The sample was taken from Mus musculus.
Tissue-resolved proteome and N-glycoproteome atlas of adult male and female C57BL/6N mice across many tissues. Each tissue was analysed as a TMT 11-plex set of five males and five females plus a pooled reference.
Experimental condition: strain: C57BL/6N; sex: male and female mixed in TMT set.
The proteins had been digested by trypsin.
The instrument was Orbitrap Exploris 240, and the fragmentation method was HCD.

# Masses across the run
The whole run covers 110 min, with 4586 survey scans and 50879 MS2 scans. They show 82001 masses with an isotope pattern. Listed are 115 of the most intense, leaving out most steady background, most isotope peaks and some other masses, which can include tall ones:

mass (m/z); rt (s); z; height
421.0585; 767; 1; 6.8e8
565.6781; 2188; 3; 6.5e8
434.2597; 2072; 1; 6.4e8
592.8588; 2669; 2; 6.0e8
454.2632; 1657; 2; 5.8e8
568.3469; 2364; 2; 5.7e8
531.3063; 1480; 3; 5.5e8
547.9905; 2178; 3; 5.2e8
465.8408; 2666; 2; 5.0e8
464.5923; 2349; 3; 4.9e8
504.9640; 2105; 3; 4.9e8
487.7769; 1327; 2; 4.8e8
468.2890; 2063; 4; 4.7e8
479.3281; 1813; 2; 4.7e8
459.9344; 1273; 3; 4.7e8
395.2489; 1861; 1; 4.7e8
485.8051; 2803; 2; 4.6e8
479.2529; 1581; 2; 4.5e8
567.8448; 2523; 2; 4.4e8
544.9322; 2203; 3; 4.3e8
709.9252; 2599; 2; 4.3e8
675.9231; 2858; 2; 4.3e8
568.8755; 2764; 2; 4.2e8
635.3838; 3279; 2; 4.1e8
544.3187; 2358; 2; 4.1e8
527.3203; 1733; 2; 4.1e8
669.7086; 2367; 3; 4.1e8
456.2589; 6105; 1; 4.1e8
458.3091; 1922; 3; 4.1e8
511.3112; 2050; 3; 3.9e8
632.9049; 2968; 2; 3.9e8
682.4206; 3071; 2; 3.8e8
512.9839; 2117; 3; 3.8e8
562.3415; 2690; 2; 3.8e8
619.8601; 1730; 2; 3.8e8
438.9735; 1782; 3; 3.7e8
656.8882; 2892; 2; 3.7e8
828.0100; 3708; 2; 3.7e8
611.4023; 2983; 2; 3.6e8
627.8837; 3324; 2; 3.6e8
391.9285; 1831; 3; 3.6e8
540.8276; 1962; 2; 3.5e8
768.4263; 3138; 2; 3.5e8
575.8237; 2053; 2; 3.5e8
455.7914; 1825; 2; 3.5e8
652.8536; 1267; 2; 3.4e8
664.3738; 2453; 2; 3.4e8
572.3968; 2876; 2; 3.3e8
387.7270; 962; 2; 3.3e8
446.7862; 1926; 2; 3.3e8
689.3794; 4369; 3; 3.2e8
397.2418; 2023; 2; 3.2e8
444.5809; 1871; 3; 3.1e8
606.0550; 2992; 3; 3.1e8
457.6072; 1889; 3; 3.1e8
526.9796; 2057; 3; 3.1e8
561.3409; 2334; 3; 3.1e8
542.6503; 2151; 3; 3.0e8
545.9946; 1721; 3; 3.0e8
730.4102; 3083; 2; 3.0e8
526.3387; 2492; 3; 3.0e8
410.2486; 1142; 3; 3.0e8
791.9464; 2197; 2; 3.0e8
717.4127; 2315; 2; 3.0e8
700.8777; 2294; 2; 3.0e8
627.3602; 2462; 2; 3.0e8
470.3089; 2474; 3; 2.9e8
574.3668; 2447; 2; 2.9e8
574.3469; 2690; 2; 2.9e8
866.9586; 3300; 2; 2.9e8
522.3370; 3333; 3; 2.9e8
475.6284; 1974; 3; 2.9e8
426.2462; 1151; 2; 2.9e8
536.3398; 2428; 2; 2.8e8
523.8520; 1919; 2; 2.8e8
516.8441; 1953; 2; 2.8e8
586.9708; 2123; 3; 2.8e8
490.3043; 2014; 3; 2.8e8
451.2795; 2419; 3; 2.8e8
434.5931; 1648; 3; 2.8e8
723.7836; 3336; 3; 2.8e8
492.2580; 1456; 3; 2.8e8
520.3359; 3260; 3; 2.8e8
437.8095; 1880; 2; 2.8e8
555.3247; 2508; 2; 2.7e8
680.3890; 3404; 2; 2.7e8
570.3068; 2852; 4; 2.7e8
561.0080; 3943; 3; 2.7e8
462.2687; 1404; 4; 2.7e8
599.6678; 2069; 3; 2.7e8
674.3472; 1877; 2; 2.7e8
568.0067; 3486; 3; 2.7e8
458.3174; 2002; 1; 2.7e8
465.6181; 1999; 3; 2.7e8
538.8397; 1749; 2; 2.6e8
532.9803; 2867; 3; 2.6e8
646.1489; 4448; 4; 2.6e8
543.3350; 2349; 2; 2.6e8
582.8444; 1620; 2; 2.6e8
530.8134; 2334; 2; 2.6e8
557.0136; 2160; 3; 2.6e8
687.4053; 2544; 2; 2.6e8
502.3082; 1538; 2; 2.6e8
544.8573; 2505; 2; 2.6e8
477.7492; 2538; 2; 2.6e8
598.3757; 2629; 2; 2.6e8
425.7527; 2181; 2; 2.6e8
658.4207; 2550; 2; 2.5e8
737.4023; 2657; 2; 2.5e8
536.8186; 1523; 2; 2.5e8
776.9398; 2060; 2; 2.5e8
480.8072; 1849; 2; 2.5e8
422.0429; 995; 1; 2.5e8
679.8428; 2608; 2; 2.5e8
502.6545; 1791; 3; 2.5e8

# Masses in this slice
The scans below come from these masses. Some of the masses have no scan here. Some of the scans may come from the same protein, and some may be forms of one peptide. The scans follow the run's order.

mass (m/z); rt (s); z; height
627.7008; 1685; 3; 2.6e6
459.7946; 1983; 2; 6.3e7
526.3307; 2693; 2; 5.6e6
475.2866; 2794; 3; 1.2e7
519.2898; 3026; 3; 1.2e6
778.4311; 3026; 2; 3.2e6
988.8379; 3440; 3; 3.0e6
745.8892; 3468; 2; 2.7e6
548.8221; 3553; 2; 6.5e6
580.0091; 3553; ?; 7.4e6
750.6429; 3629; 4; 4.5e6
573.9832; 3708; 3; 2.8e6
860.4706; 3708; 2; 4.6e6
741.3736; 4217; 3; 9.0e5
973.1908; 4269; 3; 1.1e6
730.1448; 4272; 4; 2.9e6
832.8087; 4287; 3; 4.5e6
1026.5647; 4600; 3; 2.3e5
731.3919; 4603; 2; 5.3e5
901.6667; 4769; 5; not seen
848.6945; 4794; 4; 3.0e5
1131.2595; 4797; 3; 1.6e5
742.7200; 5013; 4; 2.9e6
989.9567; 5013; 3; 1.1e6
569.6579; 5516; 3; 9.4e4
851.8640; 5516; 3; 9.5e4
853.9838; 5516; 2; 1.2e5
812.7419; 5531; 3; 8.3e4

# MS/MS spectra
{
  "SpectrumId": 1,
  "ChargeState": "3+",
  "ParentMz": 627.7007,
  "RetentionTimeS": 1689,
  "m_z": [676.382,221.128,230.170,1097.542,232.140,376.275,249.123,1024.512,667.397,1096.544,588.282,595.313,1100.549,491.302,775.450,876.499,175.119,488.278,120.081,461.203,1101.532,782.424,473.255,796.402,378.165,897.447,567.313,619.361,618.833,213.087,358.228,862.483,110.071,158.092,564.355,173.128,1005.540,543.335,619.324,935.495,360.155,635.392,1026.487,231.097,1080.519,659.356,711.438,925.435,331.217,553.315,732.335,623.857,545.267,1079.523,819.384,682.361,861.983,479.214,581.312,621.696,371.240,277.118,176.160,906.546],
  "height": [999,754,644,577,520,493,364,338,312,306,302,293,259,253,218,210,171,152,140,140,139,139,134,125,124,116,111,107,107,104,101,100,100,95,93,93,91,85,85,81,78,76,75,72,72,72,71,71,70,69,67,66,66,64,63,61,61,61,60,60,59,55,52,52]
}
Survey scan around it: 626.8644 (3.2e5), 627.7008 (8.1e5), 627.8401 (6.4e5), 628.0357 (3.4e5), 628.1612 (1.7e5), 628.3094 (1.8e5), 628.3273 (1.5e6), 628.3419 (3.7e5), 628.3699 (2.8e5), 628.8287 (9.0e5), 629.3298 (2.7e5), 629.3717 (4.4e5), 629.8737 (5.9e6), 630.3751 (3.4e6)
Rank 1: (tmt)-K(tmt)EGSDGTLATSK(tmt) (90%)
Annotation: y1 376.28 | y3 564.36 | y4 635.39 | y7 906.55 | b5^2 488.28 | b7^2 567.31 | b8^2 623.86 | precursor-H2O^3 621.70 | whole tag 230.17
Probably mixed in: (tmt)-TSYTNLDGR, charge 2, m/z 628.33; its peaks: y1 175.12 | y2 232.14 | b3 581.31 | b4 682.36 | b5 796.40 | y8 925.44 | b7 1024.51

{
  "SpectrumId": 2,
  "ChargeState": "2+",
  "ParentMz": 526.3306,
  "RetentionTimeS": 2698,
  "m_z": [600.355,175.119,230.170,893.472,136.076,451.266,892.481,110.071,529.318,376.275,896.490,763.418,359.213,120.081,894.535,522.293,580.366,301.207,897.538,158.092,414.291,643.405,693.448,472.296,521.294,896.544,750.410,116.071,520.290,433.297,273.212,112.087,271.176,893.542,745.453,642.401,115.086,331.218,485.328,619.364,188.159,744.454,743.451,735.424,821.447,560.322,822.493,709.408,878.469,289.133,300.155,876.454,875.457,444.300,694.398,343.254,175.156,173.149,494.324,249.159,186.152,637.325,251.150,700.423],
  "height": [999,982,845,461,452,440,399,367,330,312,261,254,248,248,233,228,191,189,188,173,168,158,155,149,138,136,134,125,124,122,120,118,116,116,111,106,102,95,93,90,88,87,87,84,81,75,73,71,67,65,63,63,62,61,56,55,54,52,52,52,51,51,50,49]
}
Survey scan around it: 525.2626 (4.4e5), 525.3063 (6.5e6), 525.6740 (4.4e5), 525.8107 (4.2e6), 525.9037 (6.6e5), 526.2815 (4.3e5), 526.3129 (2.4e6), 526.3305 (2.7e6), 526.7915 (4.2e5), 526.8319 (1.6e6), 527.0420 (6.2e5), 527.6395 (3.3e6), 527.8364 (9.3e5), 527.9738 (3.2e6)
Rank 1: no peptide assigned

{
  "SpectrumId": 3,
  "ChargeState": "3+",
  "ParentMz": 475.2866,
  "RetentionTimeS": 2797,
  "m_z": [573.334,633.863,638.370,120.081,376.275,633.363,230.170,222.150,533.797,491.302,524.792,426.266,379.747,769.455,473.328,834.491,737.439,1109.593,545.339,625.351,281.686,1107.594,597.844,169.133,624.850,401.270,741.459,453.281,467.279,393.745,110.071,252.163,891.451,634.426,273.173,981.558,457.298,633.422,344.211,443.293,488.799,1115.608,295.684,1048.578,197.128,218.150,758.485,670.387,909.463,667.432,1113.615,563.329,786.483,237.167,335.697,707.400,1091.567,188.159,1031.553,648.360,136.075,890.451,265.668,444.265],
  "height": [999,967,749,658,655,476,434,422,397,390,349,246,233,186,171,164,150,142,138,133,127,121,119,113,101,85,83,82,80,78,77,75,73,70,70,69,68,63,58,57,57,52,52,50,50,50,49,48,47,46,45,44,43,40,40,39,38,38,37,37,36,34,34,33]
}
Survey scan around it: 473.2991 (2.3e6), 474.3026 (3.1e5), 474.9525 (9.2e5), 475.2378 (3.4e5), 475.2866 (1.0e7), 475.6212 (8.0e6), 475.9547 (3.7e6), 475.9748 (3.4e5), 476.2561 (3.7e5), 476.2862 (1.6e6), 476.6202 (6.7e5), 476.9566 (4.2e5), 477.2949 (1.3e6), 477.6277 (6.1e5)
Rank 1: (tmt)-GRFPVFDK(tmt) (99%)
Annotation: y1 376.28 | y2 491.30 | y3 638.37 | y4 737.44 | y5 834.49 | y6 981.56 | b2 443.29 | b2^2 222.15 | b3^2 295.68 | b4^2 344.21 | b5 786.48 | b5^2 393.75 | b6^2 467.28 | b7 1048.58 | b7^2 524.79 | b2-NH3 426.27 | b3-NH3 573.33 | b4-NH3 670.39 | b4-NH3^2 335.70 | b5-NH3 769.46 | b7-NH3 1031.55 | a5 758.49 | int(PV-CO) 169.13 | int(PV) 197.13 | F immonium 120.08 | whole tag 230.17

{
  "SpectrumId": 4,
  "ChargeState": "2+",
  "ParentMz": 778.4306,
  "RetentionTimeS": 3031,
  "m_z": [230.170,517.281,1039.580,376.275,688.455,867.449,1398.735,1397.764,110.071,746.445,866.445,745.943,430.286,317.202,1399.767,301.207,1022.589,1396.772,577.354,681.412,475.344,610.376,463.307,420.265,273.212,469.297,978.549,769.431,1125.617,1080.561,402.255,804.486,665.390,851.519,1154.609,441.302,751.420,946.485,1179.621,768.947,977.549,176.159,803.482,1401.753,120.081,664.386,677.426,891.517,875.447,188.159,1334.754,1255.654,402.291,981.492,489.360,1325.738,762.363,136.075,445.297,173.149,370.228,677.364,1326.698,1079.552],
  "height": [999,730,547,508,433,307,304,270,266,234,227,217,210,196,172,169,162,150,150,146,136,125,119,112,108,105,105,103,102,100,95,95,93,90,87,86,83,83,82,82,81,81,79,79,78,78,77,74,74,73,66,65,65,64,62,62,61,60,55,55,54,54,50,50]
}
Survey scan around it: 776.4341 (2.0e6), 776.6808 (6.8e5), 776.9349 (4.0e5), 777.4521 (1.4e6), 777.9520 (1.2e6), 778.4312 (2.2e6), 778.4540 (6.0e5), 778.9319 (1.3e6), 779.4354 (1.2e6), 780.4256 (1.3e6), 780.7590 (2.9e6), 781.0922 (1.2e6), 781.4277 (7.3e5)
Rank 1: (tmt)-ATN(deam)GMGLAFSK(tmt) (99%)
Annotation: y1 376.28 | y2 463.31 | y3 610.38 | y4 681.41 | y6 851.52 | y8 1039.58 | y9 1154.61 | y10 1255.65 | b1 301.21 | b2 402.26 | b3 517.28 | b6 762.36 | b7 875.45 | b8 946.49 | y2-H2O 445.30 | y4-NH3 664.39 | a1 273.21 | precursor-H2O^2 769.43 | F immonium 120.08 | whole tag 230.17

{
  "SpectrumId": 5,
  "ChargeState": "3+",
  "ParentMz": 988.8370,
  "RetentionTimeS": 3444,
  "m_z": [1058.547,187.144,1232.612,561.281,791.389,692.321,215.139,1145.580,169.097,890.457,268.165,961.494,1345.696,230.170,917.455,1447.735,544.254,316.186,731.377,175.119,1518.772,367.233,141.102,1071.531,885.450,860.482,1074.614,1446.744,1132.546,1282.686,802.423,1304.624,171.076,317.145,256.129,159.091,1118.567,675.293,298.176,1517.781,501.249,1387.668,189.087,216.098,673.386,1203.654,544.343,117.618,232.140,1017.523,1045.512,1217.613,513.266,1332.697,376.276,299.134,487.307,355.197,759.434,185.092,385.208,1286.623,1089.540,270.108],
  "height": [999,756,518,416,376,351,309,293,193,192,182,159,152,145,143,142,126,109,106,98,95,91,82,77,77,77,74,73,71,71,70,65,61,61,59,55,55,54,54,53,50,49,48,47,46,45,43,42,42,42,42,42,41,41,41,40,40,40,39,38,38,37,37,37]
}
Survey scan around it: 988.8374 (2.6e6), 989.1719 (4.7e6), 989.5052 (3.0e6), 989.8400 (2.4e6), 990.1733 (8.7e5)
Rank 1: no reliable match

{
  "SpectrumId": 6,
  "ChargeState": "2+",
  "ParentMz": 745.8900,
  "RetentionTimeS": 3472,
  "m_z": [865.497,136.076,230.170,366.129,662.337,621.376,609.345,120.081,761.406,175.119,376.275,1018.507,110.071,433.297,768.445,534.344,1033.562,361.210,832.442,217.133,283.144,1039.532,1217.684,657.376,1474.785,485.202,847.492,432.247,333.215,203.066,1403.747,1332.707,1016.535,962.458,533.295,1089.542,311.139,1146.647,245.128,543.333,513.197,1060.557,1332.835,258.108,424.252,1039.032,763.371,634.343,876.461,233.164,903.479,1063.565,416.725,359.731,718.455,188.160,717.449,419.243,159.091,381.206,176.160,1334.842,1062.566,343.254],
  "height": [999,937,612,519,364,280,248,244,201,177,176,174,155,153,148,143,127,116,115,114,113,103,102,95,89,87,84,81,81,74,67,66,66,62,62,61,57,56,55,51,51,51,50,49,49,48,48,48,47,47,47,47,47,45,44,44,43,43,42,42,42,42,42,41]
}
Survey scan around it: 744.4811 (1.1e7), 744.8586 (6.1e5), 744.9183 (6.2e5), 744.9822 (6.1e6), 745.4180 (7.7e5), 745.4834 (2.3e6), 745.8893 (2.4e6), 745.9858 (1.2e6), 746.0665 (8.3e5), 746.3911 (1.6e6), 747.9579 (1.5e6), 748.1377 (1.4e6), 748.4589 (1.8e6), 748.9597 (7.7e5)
Rank 1: SDYFIPFSTGK(tmt) (99%)
Annotation: y1 376.28 | y2 433.30 | y3 534.34 | y4 621.38 | y5 768.45 | y6 865.50 | y10 1403.75 | b2 203.07 | b3 366.13 | b4 513.20 | y6-H2O 847.49 | a4 485.20 | int(PF-CO) 217.13 | int(PF) 245.13 | int(YF-CO) 283.14 | int(YF) 311.14 | F immonium 120.08 | Y immonium 136.08 | whole tag 230.17

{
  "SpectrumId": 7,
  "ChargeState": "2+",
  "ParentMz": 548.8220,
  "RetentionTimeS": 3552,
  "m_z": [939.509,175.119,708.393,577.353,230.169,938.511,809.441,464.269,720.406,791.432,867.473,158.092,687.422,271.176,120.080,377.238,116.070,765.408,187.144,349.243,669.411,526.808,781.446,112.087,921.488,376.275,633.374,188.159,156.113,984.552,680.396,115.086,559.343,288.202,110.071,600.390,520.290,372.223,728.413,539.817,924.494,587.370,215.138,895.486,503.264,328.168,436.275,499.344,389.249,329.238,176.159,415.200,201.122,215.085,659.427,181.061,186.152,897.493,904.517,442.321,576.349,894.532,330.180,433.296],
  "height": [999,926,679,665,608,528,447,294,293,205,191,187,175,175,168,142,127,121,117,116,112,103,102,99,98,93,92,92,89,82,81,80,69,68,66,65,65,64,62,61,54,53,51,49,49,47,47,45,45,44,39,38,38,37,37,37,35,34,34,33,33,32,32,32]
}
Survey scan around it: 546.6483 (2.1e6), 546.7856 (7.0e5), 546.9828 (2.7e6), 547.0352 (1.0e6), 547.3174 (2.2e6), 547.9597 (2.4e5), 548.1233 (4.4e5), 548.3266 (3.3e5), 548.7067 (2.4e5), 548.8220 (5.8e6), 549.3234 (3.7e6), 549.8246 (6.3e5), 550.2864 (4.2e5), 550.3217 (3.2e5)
Rank 1: (tmt)-FSLMTLR (90%); else (tmt)-FSIMTLR (10%)
Annotation (first sequence): y1 175.12 | y2 288.20 | y3 389.25 | y4 520.29 | y5 633.37 | y6 720.41 | b1 377.24 | b2 464.27 | b3 577.35 | b4 708.39 | b5 809.44 | y1-NH3 158.09 | y2-NH3 271.18 | y3-NH3 372.22 | y4-NH3 503.26 | b3-H2O 559.34 | b5-H2O 791.43 | b6-H2O 904.52 | a1 349.24 | a2 436.28 | a4 680.40 | a5 781.45 | precursor-H2O^2 539.82 | int(TL-CO) 187.14 | int(SL) 201.12 | int(TL) 215.14 | R-NH3 immonium 112.09 | F immonium 120.08 | whole tag 230.17

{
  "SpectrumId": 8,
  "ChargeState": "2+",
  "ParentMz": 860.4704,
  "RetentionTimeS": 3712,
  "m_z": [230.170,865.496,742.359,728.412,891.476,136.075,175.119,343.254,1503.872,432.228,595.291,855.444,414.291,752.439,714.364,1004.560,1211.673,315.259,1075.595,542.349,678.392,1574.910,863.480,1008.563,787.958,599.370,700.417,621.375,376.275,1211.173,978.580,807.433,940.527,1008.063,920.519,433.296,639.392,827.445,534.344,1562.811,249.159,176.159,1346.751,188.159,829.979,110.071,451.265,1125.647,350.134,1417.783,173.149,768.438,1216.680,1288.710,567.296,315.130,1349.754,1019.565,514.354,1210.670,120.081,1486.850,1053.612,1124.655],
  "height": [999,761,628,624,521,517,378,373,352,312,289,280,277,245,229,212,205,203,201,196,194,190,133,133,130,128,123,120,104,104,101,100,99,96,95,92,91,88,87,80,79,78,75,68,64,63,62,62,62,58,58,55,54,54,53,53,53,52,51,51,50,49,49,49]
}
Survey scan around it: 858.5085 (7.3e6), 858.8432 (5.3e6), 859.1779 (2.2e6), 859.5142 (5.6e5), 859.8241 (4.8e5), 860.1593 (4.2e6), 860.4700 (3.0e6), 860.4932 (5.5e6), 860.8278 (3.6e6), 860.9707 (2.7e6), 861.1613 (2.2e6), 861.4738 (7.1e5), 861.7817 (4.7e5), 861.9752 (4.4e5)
Against scan 6, this peptide measures about 229.16 Da heavier. Recurring here: scan 6's y1, y2, y3, y4, y5 and y6. Moved by the same mass: scan 6's b2 to 432.23, b3 to 595.29, b4 to 742.36.
Rank 1: (tmt)-SDYFIPFSTGK(tmt) (99%)
Annotation: y1 376.28 | y2 433.30 | y3 534.34 | y4 621.38 | y5 768.44 | y6 865.50 | y7 978.58 | y8 1125.65 | y9 1288.71 | b2 432.23 | b3 595.29 | b4 742.36 | b5 855.44 | a3 567.30 | a4 714.36 | a5 827.45 | F immonium 120.08 | Y immonium 136.08 | whole tag 230.17
Probably mixed in: (tmt)-LAQGEYIAPEK(tmt)IENIYLR, charge 3, m/z 860.16; its peaks: y1 175.12 | b2 414.29 | y3 451.27 | b3 542.35 | b4 599.37 | y5 678.39 | b5 728.41 | y6 807.43 | b6 891.48 | y7 920.52 | b7 1004.56 | b8 1075.60 | y10 1503.87 | y11 1574.91

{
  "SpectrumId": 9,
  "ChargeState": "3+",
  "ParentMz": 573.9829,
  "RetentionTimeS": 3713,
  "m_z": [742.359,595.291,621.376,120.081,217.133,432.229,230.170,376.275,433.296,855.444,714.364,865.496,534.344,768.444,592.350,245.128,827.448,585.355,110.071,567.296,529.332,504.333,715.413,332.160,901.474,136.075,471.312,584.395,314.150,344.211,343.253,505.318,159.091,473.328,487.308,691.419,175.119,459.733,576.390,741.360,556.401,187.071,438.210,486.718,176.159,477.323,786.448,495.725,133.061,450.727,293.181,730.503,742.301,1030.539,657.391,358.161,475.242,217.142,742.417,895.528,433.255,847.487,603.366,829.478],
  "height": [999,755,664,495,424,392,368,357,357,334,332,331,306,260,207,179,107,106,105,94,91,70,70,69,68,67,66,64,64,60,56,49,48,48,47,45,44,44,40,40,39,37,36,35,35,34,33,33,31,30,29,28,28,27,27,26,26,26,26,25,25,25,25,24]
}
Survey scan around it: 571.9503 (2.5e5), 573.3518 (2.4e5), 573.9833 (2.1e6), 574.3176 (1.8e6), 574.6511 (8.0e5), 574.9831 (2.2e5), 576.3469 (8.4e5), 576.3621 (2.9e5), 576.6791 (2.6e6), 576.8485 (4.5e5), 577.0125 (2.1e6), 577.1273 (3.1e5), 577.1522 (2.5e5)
Same neutral mass as scan 8, in a different charge state and at about the same time. The peaks in common include scan 8's b4, b5, y1, y2, y3, y4, y5 and y6.
Rank 1: (tmt)-SDYFIPFSTGK(tmt) (99%)
Annotation: y1 376.28 | y2 433.30 | y3 534.34 | y4 621.38 | y5 768.44 | y6 865.50 | y6^2 433.26 | b2 432.23 | b3 595.29 | b4 742.36 | b5 855.44 | y4-H2O 603.37 | y6-H2O 847.49 | a3 567.30 | a4 714.36 | a5 827.45 | int(PF-CO) 217.13 | int(PF) 245.13 | int(PFS-H2O) 314.15 | int(PFS) 332.16 | F immonium 120.08 | Y immonium 136.08 | whole tag 230.17

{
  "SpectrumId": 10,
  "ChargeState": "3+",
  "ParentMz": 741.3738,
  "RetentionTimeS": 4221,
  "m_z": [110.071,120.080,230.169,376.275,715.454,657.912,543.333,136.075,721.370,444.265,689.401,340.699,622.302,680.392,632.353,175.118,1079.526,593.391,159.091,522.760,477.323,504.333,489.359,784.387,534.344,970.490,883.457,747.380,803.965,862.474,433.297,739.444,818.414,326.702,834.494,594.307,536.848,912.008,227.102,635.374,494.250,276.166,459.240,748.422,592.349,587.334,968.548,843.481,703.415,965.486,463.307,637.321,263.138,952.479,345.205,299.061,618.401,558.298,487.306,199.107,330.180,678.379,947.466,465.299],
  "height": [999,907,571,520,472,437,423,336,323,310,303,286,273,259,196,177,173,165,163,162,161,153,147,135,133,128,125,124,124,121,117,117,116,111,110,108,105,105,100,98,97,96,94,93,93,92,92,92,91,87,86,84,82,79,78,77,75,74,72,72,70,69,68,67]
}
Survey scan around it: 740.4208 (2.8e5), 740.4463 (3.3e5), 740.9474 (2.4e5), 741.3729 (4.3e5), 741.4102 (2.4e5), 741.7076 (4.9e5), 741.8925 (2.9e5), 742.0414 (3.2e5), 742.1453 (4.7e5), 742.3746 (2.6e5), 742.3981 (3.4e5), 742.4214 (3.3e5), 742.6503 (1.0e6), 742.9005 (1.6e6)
Rank 1: (tmt)-VDVHFC(cam)GVNFADILAC(cam)R (99%)
Annotation: y1 175.12 | y5 632.35 | y6 747.38 | y7 818.41 | y8 965.49 | y9 1079.53 | b2 444.27 | b3 543.33 | b4 680.39 | b4^2 340.70 | b6^2 494.25 | b7^2 522.76 | y8-H2O 947.47 | H immonium 110.07 | F immonium 120.08 | whole tag 230.17

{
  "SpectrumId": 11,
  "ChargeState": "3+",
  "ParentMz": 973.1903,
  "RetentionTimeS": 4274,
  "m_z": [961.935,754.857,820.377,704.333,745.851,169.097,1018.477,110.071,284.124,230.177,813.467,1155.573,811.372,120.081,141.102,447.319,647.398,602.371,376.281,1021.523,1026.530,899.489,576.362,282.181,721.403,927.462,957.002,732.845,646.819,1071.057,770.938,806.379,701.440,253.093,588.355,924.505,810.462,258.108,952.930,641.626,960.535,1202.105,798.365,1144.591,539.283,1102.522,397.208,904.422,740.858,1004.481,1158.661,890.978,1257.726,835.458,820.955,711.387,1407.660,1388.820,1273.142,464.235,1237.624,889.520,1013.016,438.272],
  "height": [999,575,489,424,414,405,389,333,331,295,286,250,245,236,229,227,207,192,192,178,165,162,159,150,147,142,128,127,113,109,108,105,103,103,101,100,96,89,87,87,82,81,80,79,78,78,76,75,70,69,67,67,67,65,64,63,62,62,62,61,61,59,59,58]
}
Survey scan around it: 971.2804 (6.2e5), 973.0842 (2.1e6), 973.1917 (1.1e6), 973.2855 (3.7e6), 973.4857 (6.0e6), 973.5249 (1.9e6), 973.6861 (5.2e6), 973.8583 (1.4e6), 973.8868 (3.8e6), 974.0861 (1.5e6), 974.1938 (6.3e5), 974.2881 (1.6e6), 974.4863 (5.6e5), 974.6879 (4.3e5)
Rank 1: (tmt)-GTTVITSLSSVLHDSTEFPNPEK(tmt) (90%)
Annotation: y3 602.37 | y5 813.47 | y6 960.54 | b4 588.36 | b5 701.44 | b7 889.52 | b12 1388.82 | b14^2 820.96 | b10-H2O 1158.66 | b11-H2O 1257.73 | H immonium 110.07 | F immonium 120.08
Probably mixed in: (tmt)-AHC(cam)LSEVEHDTMPADLPAIAADFVEDQEVC(cam)K(tmt)NYAEAK(tmt), charge 5, m/z 973.08; its peaks: y6 924.51 | b6 927.46 | b7 1026.53 | b8 1155.57 | b10 1407.66

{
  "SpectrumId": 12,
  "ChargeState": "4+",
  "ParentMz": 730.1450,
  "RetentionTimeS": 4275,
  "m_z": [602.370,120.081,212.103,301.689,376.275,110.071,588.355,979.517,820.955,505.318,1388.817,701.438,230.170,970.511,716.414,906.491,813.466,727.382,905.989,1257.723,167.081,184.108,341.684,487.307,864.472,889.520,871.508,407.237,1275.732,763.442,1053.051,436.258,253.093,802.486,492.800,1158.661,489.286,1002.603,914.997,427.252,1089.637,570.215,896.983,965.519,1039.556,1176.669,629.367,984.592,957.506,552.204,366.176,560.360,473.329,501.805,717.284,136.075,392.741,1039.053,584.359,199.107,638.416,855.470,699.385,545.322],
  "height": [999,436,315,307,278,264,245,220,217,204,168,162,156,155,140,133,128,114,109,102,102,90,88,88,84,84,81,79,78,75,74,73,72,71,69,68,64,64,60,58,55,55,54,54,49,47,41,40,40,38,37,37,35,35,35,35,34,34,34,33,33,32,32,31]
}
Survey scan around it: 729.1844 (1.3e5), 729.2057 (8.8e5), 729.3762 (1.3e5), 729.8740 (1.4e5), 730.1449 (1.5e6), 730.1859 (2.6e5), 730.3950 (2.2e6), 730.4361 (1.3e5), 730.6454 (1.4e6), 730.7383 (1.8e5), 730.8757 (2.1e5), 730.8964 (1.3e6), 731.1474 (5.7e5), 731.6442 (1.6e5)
The same neutral mass as scan 11, at another charge and at about the same time. Recurring here: that scan's b4, b5, b7, b12, b14^2, y3 and y5.
Rank 1: (tmt)-GTTVITSLSSVLHDSTEFPNPEK(tmt) (99%)
Annotation: y1 376.28 | y2 505.32 | y3 602.37 | y3^2 301.69 | y4 716.41 | y5 813.47 | y5^2 407.24 | b3 489.29 | b4 588.36 | b5 701.44 | b6 802.49 | b7 889.52 | b8 1002.60 | b9 1089.64 | b10 1176.67 | b11 1275.73 | b12 1388.82 | b13^2 763.44 | b14^2 820.96 | b15^2 864.47 | b16^2 915.00 | b17^2 979.52 | b18^2 1053.05 | y2-H2O 487.31 | y3-H2O 584.36 | y4-NH3 699.39 | b7-H2O 871.51 | b8-H2O 984.59 | b10-H2O 1158.66 | b11-H2O 1257.72 | b15-H2O^2 855.47 | b16-H2O^2 905.99 | b17-H2O^2 970.51 | a4 560.36 | int(PN-CO) 184.11 | int(PN) 212.10 | int(HD) 253.09 | int(LHD) 366.18 | H immonium 110.07 | F immonium 120.08 | whole tag 230.17 | b16-H2O^2 iso1 906.49

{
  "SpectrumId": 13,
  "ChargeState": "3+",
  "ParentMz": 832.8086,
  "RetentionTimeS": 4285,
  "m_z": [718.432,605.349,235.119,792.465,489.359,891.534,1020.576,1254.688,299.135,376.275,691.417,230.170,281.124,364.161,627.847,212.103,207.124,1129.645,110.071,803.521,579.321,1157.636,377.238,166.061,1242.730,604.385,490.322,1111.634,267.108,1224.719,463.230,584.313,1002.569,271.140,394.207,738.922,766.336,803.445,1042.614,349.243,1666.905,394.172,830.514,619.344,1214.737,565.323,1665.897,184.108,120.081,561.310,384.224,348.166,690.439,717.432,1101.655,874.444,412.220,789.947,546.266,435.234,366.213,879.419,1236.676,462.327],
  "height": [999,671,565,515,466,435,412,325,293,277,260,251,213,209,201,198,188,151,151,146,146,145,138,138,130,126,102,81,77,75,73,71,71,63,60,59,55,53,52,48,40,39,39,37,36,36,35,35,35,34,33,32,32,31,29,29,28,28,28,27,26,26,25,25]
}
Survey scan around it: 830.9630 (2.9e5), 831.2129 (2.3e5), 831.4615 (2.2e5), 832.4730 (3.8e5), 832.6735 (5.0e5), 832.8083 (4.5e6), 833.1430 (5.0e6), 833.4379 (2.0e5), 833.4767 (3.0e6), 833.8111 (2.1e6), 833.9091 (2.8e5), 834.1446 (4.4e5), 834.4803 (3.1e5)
Rank 1: (tmt)-FIDLIPNSLPHEVTSDIK(tmt) (99%)
Annotation: y1 376.28 | y2 489.36 | y3 604.39 | y4 691.42 | y5 792.47 | y6 891.53 | y7 1020.58 | y8 1157.64 | y8^2 579.32 | y9 1254.69 | y9^2 627.85 | y13 1665.90 | b1 377.24 | b2 490.32 | b3 605.35 | b4 718.43 | b7 1042.61 | b8 1129.65 | b9 1242.73 | b11^2 738.92 | b12^2 803.45 | y7-H2O 1002.57 | y9-H2O 1236.68 | b8-H2O 1111.63 | b9-H2O 1224.72 | a1 349.24 | a2 462.33 | a4 690.44 | a8 1101.66 | a9 1214.74 | int(PN-CO) 184.11 | int(PH-CO) 207.12 | int(PN) 212.10 | int(PH) 235.12 | int(HE) 267.11 | int(PNS-H2O) 281.12 | int(PNS) 299.14 | int(PHE) 364.16 | int(IPNS) 412.22 | int(SLPH) 435.23 | int(PHEV) 463.23 | H immonium 110.07 | F immonium 120.08 | whole tag 230.17 | y13 iso1 1666.91

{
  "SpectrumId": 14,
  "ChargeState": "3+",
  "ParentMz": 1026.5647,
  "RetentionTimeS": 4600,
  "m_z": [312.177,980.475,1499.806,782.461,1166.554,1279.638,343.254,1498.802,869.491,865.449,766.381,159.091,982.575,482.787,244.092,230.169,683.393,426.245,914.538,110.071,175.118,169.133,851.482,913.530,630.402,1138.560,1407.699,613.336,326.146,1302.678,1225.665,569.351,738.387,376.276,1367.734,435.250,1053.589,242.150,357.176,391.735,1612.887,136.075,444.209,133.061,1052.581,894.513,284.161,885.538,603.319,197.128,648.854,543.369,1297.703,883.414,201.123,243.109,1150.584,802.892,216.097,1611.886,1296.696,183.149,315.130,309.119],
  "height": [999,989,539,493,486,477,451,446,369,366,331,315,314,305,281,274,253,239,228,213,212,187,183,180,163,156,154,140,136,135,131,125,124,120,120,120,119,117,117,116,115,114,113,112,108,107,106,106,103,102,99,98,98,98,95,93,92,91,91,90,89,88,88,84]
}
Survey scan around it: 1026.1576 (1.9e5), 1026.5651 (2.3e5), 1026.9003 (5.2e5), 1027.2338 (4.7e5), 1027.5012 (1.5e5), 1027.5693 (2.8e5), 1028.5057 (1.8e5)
Rank 1: (tmt)-IPENVSLQDAAVLPVSYGTAILAVDHR (99%)
Annotation: y1 175.12 | y2 312.18 | y8 894.51 | y10 1052.58 | y12 1302.68 | y14 1498.80 | y15 1611.89 | b1 343.25 | b3 569.35 | b4 683.39 | b5 782.46 | b6 869.49 | b7 982.58 | b9 1225.67 | b10 1296.70 | b11 1367.73 | b6-H2O 851.48 | int(AAV) 242.15 | int(PVS) 284.16 | int(QDA) 315.13 | int(LQD) 357.18 | int(SLQD) 444.21 | H immonium 110.07 | Y immonium 136.08 | whole tag 230.17 | y10 iso1 1053.59 | b10 iso1 1297.70 | y14 iso1 1499.81 | y15 iso1 1612.89

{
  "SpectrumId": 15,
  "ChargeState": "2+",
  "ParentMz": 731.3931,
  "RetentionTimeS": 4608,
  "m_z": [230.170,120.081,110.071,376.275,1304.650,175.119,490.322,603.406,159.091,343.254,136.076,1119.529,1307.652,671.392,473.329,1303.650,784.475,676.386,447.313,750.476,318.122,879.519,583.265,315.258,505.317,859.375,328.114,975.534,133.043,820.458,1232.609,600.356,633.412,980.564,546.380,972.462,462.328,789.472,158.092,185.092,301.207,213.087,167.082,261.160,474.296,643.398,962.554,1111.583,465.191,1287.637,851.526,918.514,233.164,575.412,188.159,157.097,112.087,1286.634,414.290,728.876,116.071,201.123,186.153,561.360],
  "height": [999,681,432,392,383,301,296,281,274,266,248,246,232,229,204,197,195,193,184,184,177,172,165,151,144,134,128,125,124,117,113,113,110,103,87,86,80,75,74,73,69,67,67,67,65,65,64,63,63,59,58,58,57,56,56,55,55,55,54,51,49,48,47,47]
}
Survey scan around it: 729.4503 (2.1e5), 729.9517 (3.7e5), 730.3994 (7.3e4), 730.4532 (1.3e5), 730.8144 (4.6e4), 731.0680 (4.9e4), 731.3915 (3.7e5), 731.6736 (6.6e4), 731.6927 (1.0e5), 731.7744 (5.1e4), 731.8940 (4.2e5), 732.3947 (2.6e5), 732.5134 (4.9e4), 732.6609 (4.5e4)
Rank 1: (tmt)-LFIFETFC(cam)R (99%)
Annotation: y1 175.12 | y4 583.27 | y6 859.38 | y7 972.46 | y8 1119.53 | b1 343.25 | b2 490.32 | b3 603.41 | b4 750.48 | b5 879.52 | b6 980.56 | y1-NH3 158.09 | y2-NH3 318.12 | y3-NH3 465.19 | b6-H2O 962.55 | a1 315.26 | a2 462.33 | a3 575.41 | a5 851.53 | R-NH3 immonium 112.09 | F immonium 120.08 | C(cam) immonium 133.04 | whole tag 230.17

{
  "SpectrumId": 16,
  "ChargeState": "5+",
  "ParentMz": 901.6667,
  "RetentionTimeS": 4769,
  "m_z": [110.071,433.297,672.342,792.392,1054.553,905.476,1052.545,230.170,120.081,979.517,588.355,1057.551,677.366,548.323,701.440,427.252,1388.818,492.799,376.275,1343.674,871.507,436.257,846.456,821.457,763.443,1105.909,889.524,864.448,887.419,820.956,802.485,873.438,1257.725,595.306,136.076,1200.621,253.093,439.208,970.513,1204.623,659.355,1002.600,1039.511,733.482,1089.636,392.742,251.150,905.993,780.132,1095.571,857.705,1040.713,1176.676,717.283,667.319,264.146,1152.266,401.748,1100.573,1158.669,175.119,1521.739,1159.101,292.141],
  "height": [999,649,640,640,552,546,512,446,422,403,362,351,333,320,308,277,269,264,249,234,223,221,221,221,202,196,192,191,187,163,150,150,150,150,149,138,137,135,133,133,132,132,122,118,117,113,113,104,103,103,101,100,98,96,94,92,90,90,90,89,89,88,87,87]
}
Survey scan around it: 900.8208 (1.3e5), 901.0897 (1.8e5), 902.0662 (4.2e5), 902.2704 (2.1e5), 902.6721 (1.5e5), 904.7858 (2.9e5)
Against scan 12, this peptide measures about 1586.75 Da heavier. The peaks in common include that scan's b8, b9, b10, b12, b13^2, b14^2, b17^2 and y1. Moved by the same mass, divided by the ion's charge: scan 12's y5^2 to 1200.62 (y17^2 here).
Rank 1: (tmt)-GTTVITSLSSVLHDSTEFPNPEK(tmt)FDPGHFLDEN(deam)GK(tmt) (99%)
Annotation: y1 376.28 | y2 433.30 | y3 548.32 | y4 677.37 | y5 792.39 | y6 905.48 | y7 1052.55 | y8^2 595.31 | y10 1343.67 | y10^2 672.34 | y17^2 1200.62 | y23^3 1039.51 | b4 588.36 | b5 701.44 | b6 802.49 | b7 889.52 | b8 1002.60 | b9 1089.64 | b10 1176.68 | b12 1388.82 | b13^2 763.44 | b14^2 820.96 | b17^2 979.52 | b25^3 1054.55 | b27^3 1105.91 | y4-H2O 659.36 | b7-H2O 871.51 | b11-H2O 1257.73 | b16-H2O^2 905.99 | b17-H2O^2 970.51 | int(LH) 251.15 | int(HD) 253.09 | int(PGH) 292.14 | int(PGHF) 439.21 | int(PGHFLD) 667.32 | int(PEK(tmt)FD) 846.46 | H immonium 110.07 | F immonium 120.08 | whole tag 230.17 | b14^2 iso1 821.46

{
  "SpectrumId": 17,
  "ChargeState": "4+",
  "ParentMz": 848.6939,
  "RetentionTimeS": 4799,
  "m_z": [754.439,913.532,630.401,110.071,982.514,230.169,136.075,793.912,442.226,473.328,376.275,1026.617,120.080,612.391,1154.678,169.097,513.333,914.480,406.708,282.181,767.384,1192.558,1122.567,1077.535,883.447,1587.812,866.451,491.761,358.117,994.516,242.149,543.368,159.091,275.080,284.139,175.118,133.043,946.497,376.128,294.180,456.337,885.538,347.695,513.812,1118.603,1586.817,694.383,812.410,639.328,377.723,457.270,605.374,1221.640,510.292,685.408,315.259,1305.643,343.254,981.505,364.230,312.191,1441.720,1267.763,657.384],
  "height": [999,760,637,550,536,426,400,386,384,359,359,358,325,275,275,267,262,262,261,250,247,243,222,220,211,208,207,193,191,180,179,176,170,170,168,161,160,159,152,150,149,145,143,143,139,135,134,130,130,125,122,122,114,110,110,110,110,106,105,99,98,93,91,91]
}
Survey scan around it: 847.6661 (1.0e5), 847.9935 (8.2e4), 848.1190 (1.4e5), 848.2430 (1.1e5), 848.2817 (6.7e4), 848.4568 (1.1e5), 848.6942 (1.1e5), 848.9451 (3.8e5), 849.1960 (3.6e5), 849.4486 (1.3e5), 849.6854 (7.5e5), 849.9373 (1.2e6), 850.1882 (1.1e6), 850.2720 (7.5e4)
Rank 1: (tmt)-ILSSPWLQIC(cam)NTYPALLDYC(cam)PGSHK(tmt) (99%)
Annotation: y1 376.28 | y2 513.33 | y4 657.38 | y5 754.44 | y5^2 377.72 | y7 1077.54 | y8 1192.56 | y9 1305.64 | y12 1586.82 | y12^2 793.91 | b1 343.25 | b2 456.34 | b3 543.37 | b4 630.40 | b6 913.53 | b7 1026.62 | b8 1154.68 | b9 1267.76 | b4-H2O 612.39 | a1 315.26 | a6 885.54 | int(PA) 169.10 | int(LQ) 242.15 | int(C(cam)N) 275.08 | int(PAL) 282.18 | int(PW) 284.14 | int(C(cam)NT-H2O) 358.12 | int(C(cam)NT) 376.13 | int(PALLD) 510.29 | H immonium 110.07 | C(cam) immonium 133.04 | Y immonium 136.08 | W immonium 159.09 | whole tag 230.17 | y12 iso1 1587.81
Probably mixed in: (tmt)-THTQDAVPLTLGQEFSGYVQQVQYAMVR, charge 4, m/z 849.69; its peaks: y1 175.12 | y5 639.33 | y6 767.38 | b5 812.41 | y7 866.45 | b6 883.45 | b7 982.51 | y8 994.52 | y9 1122.57 | y10 1221.64 | y12 1441.72

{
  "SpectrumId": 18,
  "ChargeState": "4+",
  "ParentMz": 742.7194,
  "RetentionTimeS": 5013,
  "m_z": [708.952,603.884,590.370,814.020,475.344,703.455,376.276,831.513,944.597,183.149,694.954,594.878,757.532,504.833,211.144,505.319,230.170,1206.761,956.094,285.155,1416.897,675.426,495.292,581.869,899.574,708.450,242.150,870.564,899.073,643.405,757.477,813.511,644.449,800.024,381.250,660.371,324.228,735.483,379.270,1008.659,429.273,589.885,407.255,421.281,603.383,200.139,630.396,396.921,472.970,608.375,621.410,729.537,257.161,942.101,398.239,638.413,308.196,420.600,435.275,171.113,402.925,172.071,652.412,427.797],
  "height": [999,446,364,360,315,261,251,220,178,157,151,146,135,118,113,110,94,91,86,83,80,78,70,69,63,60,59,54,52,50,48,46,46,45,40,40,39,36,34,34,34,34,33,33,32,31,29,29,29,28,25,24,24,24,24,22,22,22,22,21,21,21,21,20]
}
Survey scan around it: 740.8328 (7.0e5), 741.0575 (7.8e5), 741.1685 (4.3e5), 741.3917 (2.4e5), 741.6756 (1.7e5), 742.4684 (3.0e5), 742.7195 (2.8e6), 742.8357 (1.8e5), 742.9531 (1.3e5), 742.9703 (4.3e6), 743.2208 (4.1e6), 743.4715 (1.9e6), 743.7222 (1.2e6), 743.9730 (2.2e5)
Rank 1: (tmt)-GK(tmt)LPPGPTPLPIIGNILQIDVK(tmt) (99%)
Annotation: y1 376.28 | y2 475.34 | y3 590.37 | y4 703.46 | y5 831.51 | y6 944.60 | b2 644.45 | b3 757.53 | b3^2 379.27 | b4^2 427.80 | b6 1008.66 | b6^2 504.83 | b8 1206.76 | b8^2 603.88 | b9^2 652.41 | b10 1416.90 | b10^2 708.95 | b11^2 757.48 | b12^2 814.02 | b13^2 870.56 | b14^2 899.07 | b15^2 956.09 | y5-H2O^2 407.26 | b8-H2O^2 594.88 | b9-H2O^2 643.41 | a3 729.54 | int(IG) 171.11 | int(GN) 172.07 | int(LP-CO) 183.15 | int(LP) 211.14 | int(LQ) 242.15 | int(IGN) 285.16 | int(LPP) 308.20 | int(LPI) 324.23 | int(PIIG) 381.25 | int(IIGN) 398.24 | int(PLPI) 421.28 | int(PIIGN) 495.29 | int(PIIGNI) 608.38 | whole tag 230.17 | b14^2 iso1 899.57

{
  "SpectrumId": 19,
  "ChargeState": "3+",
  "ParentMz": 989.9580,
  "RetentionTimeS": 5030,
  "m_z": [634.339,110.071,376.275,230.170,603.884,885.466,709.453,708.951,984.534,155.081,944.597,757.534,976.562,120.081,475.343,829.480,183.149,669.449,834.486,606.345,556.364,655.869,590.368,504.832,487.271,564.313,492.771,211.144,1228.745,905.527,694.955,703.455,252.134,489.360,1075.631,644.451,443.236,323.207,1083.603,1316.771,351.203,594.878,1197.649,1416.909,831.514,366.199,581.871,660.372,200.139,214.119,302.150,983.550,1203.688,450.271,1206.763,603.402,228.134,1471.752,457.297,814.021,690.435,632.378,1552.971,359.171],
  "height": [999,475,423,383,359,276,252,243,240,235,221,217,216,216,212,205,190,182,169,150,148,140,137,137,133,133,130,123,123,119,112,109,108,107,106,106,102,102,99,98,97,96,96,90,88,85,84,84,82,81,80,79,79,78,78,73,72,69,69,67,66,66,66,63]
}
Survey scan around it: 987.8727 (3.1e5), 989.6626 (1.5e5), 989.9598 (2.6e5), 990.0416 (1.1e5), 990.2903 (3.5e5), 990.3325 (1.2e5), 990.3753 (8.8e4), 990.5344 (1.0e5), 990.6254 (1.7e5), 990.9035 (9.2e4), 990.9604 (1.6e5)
The same neutral mass as scan 18, at another charge and at about the same time. Shared peaks include scan 18's b10^2, b12^2, y1, y2, y3, y4, y5 and y6.
Rank 1: (tmt)-GK(tmt)LPPGPTPLPIIGNILQIDVK(tmt) (99%)
Annotation: y1 376.28 | y2 475.34 | y3 590.37 | y4 703.46 | y5 831.51 | y6 944.60 | y9 1228.75 | b2 644.45 | b3 757.53 | b6^2 504.83 | b8 1206.76 | b8^2 603.88 | b10 1416.91 | b10^2 708.95 | b12^2 814.02 | b8-H2O^2 594.88 | int(PPG) 252.13 | whole tag 230.17 | b10^2 iso1 709.45

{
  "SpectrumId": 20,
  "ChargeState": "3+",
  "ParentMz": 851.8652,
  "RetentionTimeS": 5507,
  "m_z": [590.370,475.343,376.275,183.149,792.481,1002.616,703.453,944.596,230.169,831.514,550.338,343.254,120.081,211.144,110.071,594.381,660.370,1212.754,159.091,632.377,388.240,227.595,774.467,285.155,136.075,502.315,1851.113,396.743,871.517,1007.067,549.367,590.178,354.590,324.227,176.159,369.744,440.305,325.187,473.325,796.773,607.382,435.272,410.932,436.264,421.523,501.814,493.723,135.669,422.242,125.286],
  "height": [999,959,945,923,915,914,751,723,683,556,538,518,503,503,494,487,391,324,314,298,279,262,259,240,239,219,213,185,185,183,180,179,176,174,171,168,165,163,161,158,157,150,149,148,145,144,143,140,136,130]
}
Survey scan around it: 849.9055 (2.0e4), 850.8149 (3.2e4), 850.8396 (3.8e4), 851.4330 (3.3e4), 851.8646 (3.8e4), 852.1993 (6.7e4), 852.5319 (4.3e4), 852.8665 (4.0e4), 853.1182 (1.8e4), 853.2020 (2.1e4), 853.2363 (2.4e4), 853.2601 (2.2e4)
Compared with scan 18, the neutral mass is about 414.27 Da lighter. Shared peaks include scan 18's y1, y2, y3, y4, y5 and y6. Moved by the same mass: that scan's b3 to 343.25 (b1 here), b6 to 594.38 (b4 here), b8 to 792.48 (b6 here), b10 to 1002.62 (b8 here).
Rank 1: (tmt)-LPPGPTPLPIIGNILQIDVK(tmt) (99%)
Annotation: y1 376.28 | y2 475.34 | y3 590.37 | y4 703.45 | y5 831.51 | y6 944.60 | b1 343.25 | b2 440.31 | b4 594.38 | b6 792.48 | b8 1002.62 | b10 1212.75 | b16 1851.11 | b6-H2O 774.47 | b7-H2O 871.52 | int(PL-CO) 183.15 | int(PL) 211.14 | int(IGN) 285.16 | int(LPI) 324.23 | whole tag 230.17

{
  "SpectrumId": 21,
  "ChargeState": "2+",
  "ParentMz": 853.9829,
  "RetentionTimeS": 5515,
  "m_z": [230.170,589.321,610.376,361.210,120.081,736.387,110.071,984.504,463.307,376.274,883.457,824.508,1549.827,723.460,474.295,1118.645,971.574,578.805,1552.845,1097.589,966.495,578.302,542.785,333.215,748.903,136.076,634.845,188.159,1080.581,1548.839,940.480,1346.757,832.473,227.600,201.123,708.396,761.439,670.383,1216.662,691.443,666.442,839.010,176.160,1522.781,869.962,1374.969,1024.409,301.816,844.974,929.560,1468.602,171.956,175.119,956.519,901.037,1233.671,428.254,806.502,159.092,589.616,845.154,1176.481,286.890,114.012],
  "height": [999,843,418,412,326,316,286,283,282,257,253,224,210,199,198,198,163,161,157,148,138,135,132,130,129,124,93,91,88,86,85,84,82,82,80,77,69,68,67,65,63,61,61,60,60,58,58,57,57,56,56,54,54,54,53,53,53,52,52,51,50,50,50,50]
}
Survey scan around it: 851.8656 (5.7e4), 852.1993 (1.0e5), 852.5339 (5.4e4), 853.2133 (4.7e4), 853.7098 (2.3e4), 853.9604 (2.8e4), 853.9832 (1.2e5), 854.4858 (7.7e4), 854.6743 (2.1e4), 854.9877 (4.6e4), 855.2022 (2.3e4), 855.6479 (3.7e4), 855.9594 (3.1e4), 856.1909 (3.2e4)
Rank 1: (tmt)-MLDFFTIFSK(tmt) (99%)
Annotation: y1 376.27 | y2 463.31 | y3 610.38 | y4 723.46 | y5 824.51 | y6 971.57 | y7 1118.65 | y8 1233.67 | y9 1346.76 | b1 361.21 | b2 474.30 | b3 589.32 | b4 736.39 | b5 883.46 | b6 984.50 | b7 1097.59 | y5-H2O 806.50 | b6-H2O 966.50 | a1 333.22 | a4 708.40 | precursor-H2O^2 844.97 | F immonium 120.08 | whole tag 230.17

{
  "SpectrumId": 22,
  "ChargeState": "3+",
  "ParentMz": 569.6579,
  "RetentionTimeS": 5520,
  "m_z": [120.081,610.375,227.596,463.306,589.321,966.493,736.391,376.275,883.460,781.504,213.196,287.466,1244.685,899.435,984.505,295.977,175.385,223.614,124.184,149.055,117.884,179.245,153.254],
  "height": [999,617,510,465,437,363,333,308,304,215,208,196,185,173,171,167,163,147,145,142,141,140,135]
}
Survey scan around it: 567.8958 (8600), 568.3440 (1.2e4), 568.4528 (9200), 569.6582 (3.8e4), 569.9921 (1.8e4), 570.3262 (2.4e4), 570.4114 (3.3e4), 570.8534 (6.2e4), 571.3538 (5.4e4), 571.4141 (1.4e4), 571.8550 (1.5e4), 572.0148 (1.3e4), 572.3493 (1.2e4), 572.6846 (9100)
Same neutral mass as scan 21, in a different charge state and at about the same time. The peaks in common include scan 21's b3, b4, b5, b6, y1, y2 and y3.
Rank 1: (tmt)-MLDFFTIFSK(tmt) (99%)
Annotation: y1 376.28 | y2 463.31 | y3 610.38 | b3 589.32 | b4 736.39 | b5 883.46 | b6 984.51 | b6-H2O 966.49 | F immonium 120.08

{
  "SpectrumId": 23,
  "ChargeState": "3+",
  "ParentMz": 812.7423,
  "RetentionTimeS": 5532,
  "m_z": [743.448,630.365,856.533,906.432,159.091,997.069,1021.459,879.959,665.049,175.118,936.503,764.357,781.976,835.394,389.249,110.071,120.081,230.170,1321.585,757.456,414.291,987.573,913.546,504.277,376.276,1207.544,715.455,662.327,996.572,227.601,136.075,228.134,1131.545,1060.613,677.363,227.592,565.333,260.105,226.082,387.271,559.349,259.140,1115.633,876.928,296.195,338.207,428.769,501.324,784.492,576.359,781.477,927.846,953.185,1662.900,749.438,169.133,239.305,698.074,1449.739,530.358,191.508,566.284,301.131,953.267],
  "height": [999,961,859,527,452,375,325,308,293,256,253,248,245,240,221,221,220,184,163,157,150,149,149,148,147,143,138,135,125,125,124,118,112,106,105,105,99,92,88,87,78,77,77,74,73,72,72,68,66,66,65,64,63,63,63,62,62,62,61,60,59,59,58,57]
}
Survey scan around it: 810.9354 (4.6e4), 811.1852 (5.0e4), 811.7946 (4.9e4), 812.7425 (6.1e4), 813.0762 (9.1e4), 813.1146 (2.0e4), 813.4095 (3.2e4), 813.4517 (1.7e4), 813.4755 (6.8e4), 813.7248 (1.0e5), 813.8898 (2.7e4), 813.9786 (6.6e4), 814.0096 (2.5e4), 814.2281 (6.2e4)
Rank 1: (tmt)-LASEILMQNWDAAMEDLTR (99%)
Annotation: y1 175.12 | y3 389.25 | y4 504.28 | y6 764.36 | y7 835.39 | y8 906.43 | y9 1021.46 | y10 1207.54 | y11 1321.59 | b2 414.29 | b3 501.32 | b4 630.37 | b5 743.45 | b6 856.53 | b7 987.57 | b8 1115.63 | y2-NH3 259.14 | a5 715.46 | int(MQ) 260.11 | int(NW) 301.13 | W immonium 159.09 | whole tag 230.17

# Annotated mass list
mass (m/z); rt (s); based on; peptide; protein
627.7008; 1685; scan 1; (tmt)-K(tmt)EGSDGTLATSK(tmt); Srpra
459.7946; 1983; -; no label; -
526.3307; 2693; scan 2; no label; -
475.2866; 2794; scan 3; (tmt)-GRFPVFDK(tmt); Cyp2c37
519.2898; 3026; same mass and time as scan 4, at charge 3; (tmt)-ATN(deam)GMGLAFSK(tmt); Cyp2c37
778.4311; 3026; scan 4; (tmt)-ATN(deam)GMGLAFSK(tmt); Cyp2c37
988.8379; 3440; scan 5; no label; -
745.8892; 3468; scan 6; SDYFIPFSTGK(tmt); Cyp2c37
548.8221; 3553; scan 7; (tmt)-FSLMTLR; Cyp2c37 (or a close relative)
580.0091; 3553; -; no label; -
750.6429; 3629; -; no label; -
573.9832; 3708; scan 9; (tmt)-SDYFIPFSTGK(tmt); Cyp2c37
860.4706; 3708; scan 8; (tmt)-SDYFIPFSTGK(tmt); Cyp2c37
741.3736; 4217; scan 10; (tmt)-VDVHFC(cam)GVNFADILAC(cam)R; Cryzl2
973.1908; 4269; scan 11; (tmt)-GTTVITSLSSVLHDSTEFPNPEK(tmt); Cyp2c37
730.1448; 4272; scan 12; (tmt)-GTTVITSLSSVLHDSTEFPNPEK(tmt); Cyp2c37
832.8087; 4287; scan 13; (tmt)-FIDLIPNSLPHEVTSDIK(tmt); Cyp2c37
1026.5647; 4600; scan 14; (tmt)-IPENVSLQDAAVLPVSYGTAILAVDHR; Cryzl2
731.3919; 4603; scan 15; (tmt)-LFIFETFC(cam)R; Eif3e
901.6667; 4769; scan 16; (tmt)-GTTVITSLSSVLHDSTEFPNPEK(tmt)FDPGHFLDEN(deam)GK(tmt); Cyp2c37
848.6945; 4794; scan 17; (tmt)-ILSSPWLQIC(cam)NTYPALLDYC(cam)PGSHK(tmt); Cyp2c37
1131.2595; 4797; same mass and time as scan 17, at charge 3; (tmt)-ILSSPWLQIC(cam)NTYPALLDYC(cam)PGSHK(tmt); Cyp2c37
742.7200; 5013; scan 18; (tmt)-GK(tmt)LPPGPTPLPIIGNILQIDVK(tmt); Cyp2c37 (or a close relative)
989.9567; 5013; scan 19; (tmt)-GK(tmt)LPPGPTPLPIIGNILQIDVK(tmt); Cyp2c37 (or a close relative)
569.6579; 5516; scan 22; (tmt)-MLDFFTIFSK(tmt); Srpra
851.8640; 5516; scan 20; (tmt)-LPPGPTPLPIIGNILQIDVK(tmt); Cyp2c37 (or a close relative)
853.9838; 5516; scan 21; (tmt)-MLDFFTIFSK(tmt); Srpra
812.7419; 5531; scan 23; (tmt)-LASEILMQNWDAAMEDLTR; Eif3e

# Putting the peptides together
- Scans 1, 21 and 22: 2 peptides of Signal recognition particle receptor subunit alpha (Srpra, Q9DBG7). These scans cover residues 1-10 and 174-185 of its 636 residues.
- Scans 3, 4, 6, 7, 8, 9, 11, 12, 13, 16, 17, 18, 19 and 20: 10 peptides of Cytochrome P450 2C37 (Cyp2c37, P56654). These scans cover residues 27-48, 98-116, 126-132, 207-231, 358-375, 384-418 and 422-432 of its 490 residues. 3 of the peptides could also come from a close relative.
- Scans 10 and 14: 2 peptides of Quinone oxidoreductase-like protein 2 (Cryzl2, Q3UNZ8). These scans cover residues 56-72 and 132-158 of its 350 residues.
- Scans 15 and 23: 2 peptides of Eukaryotic translation initiation factor 3 subunit E (Eif3e, P60229). These scans cover residues 173-191 and 338-346 of its 445 residues.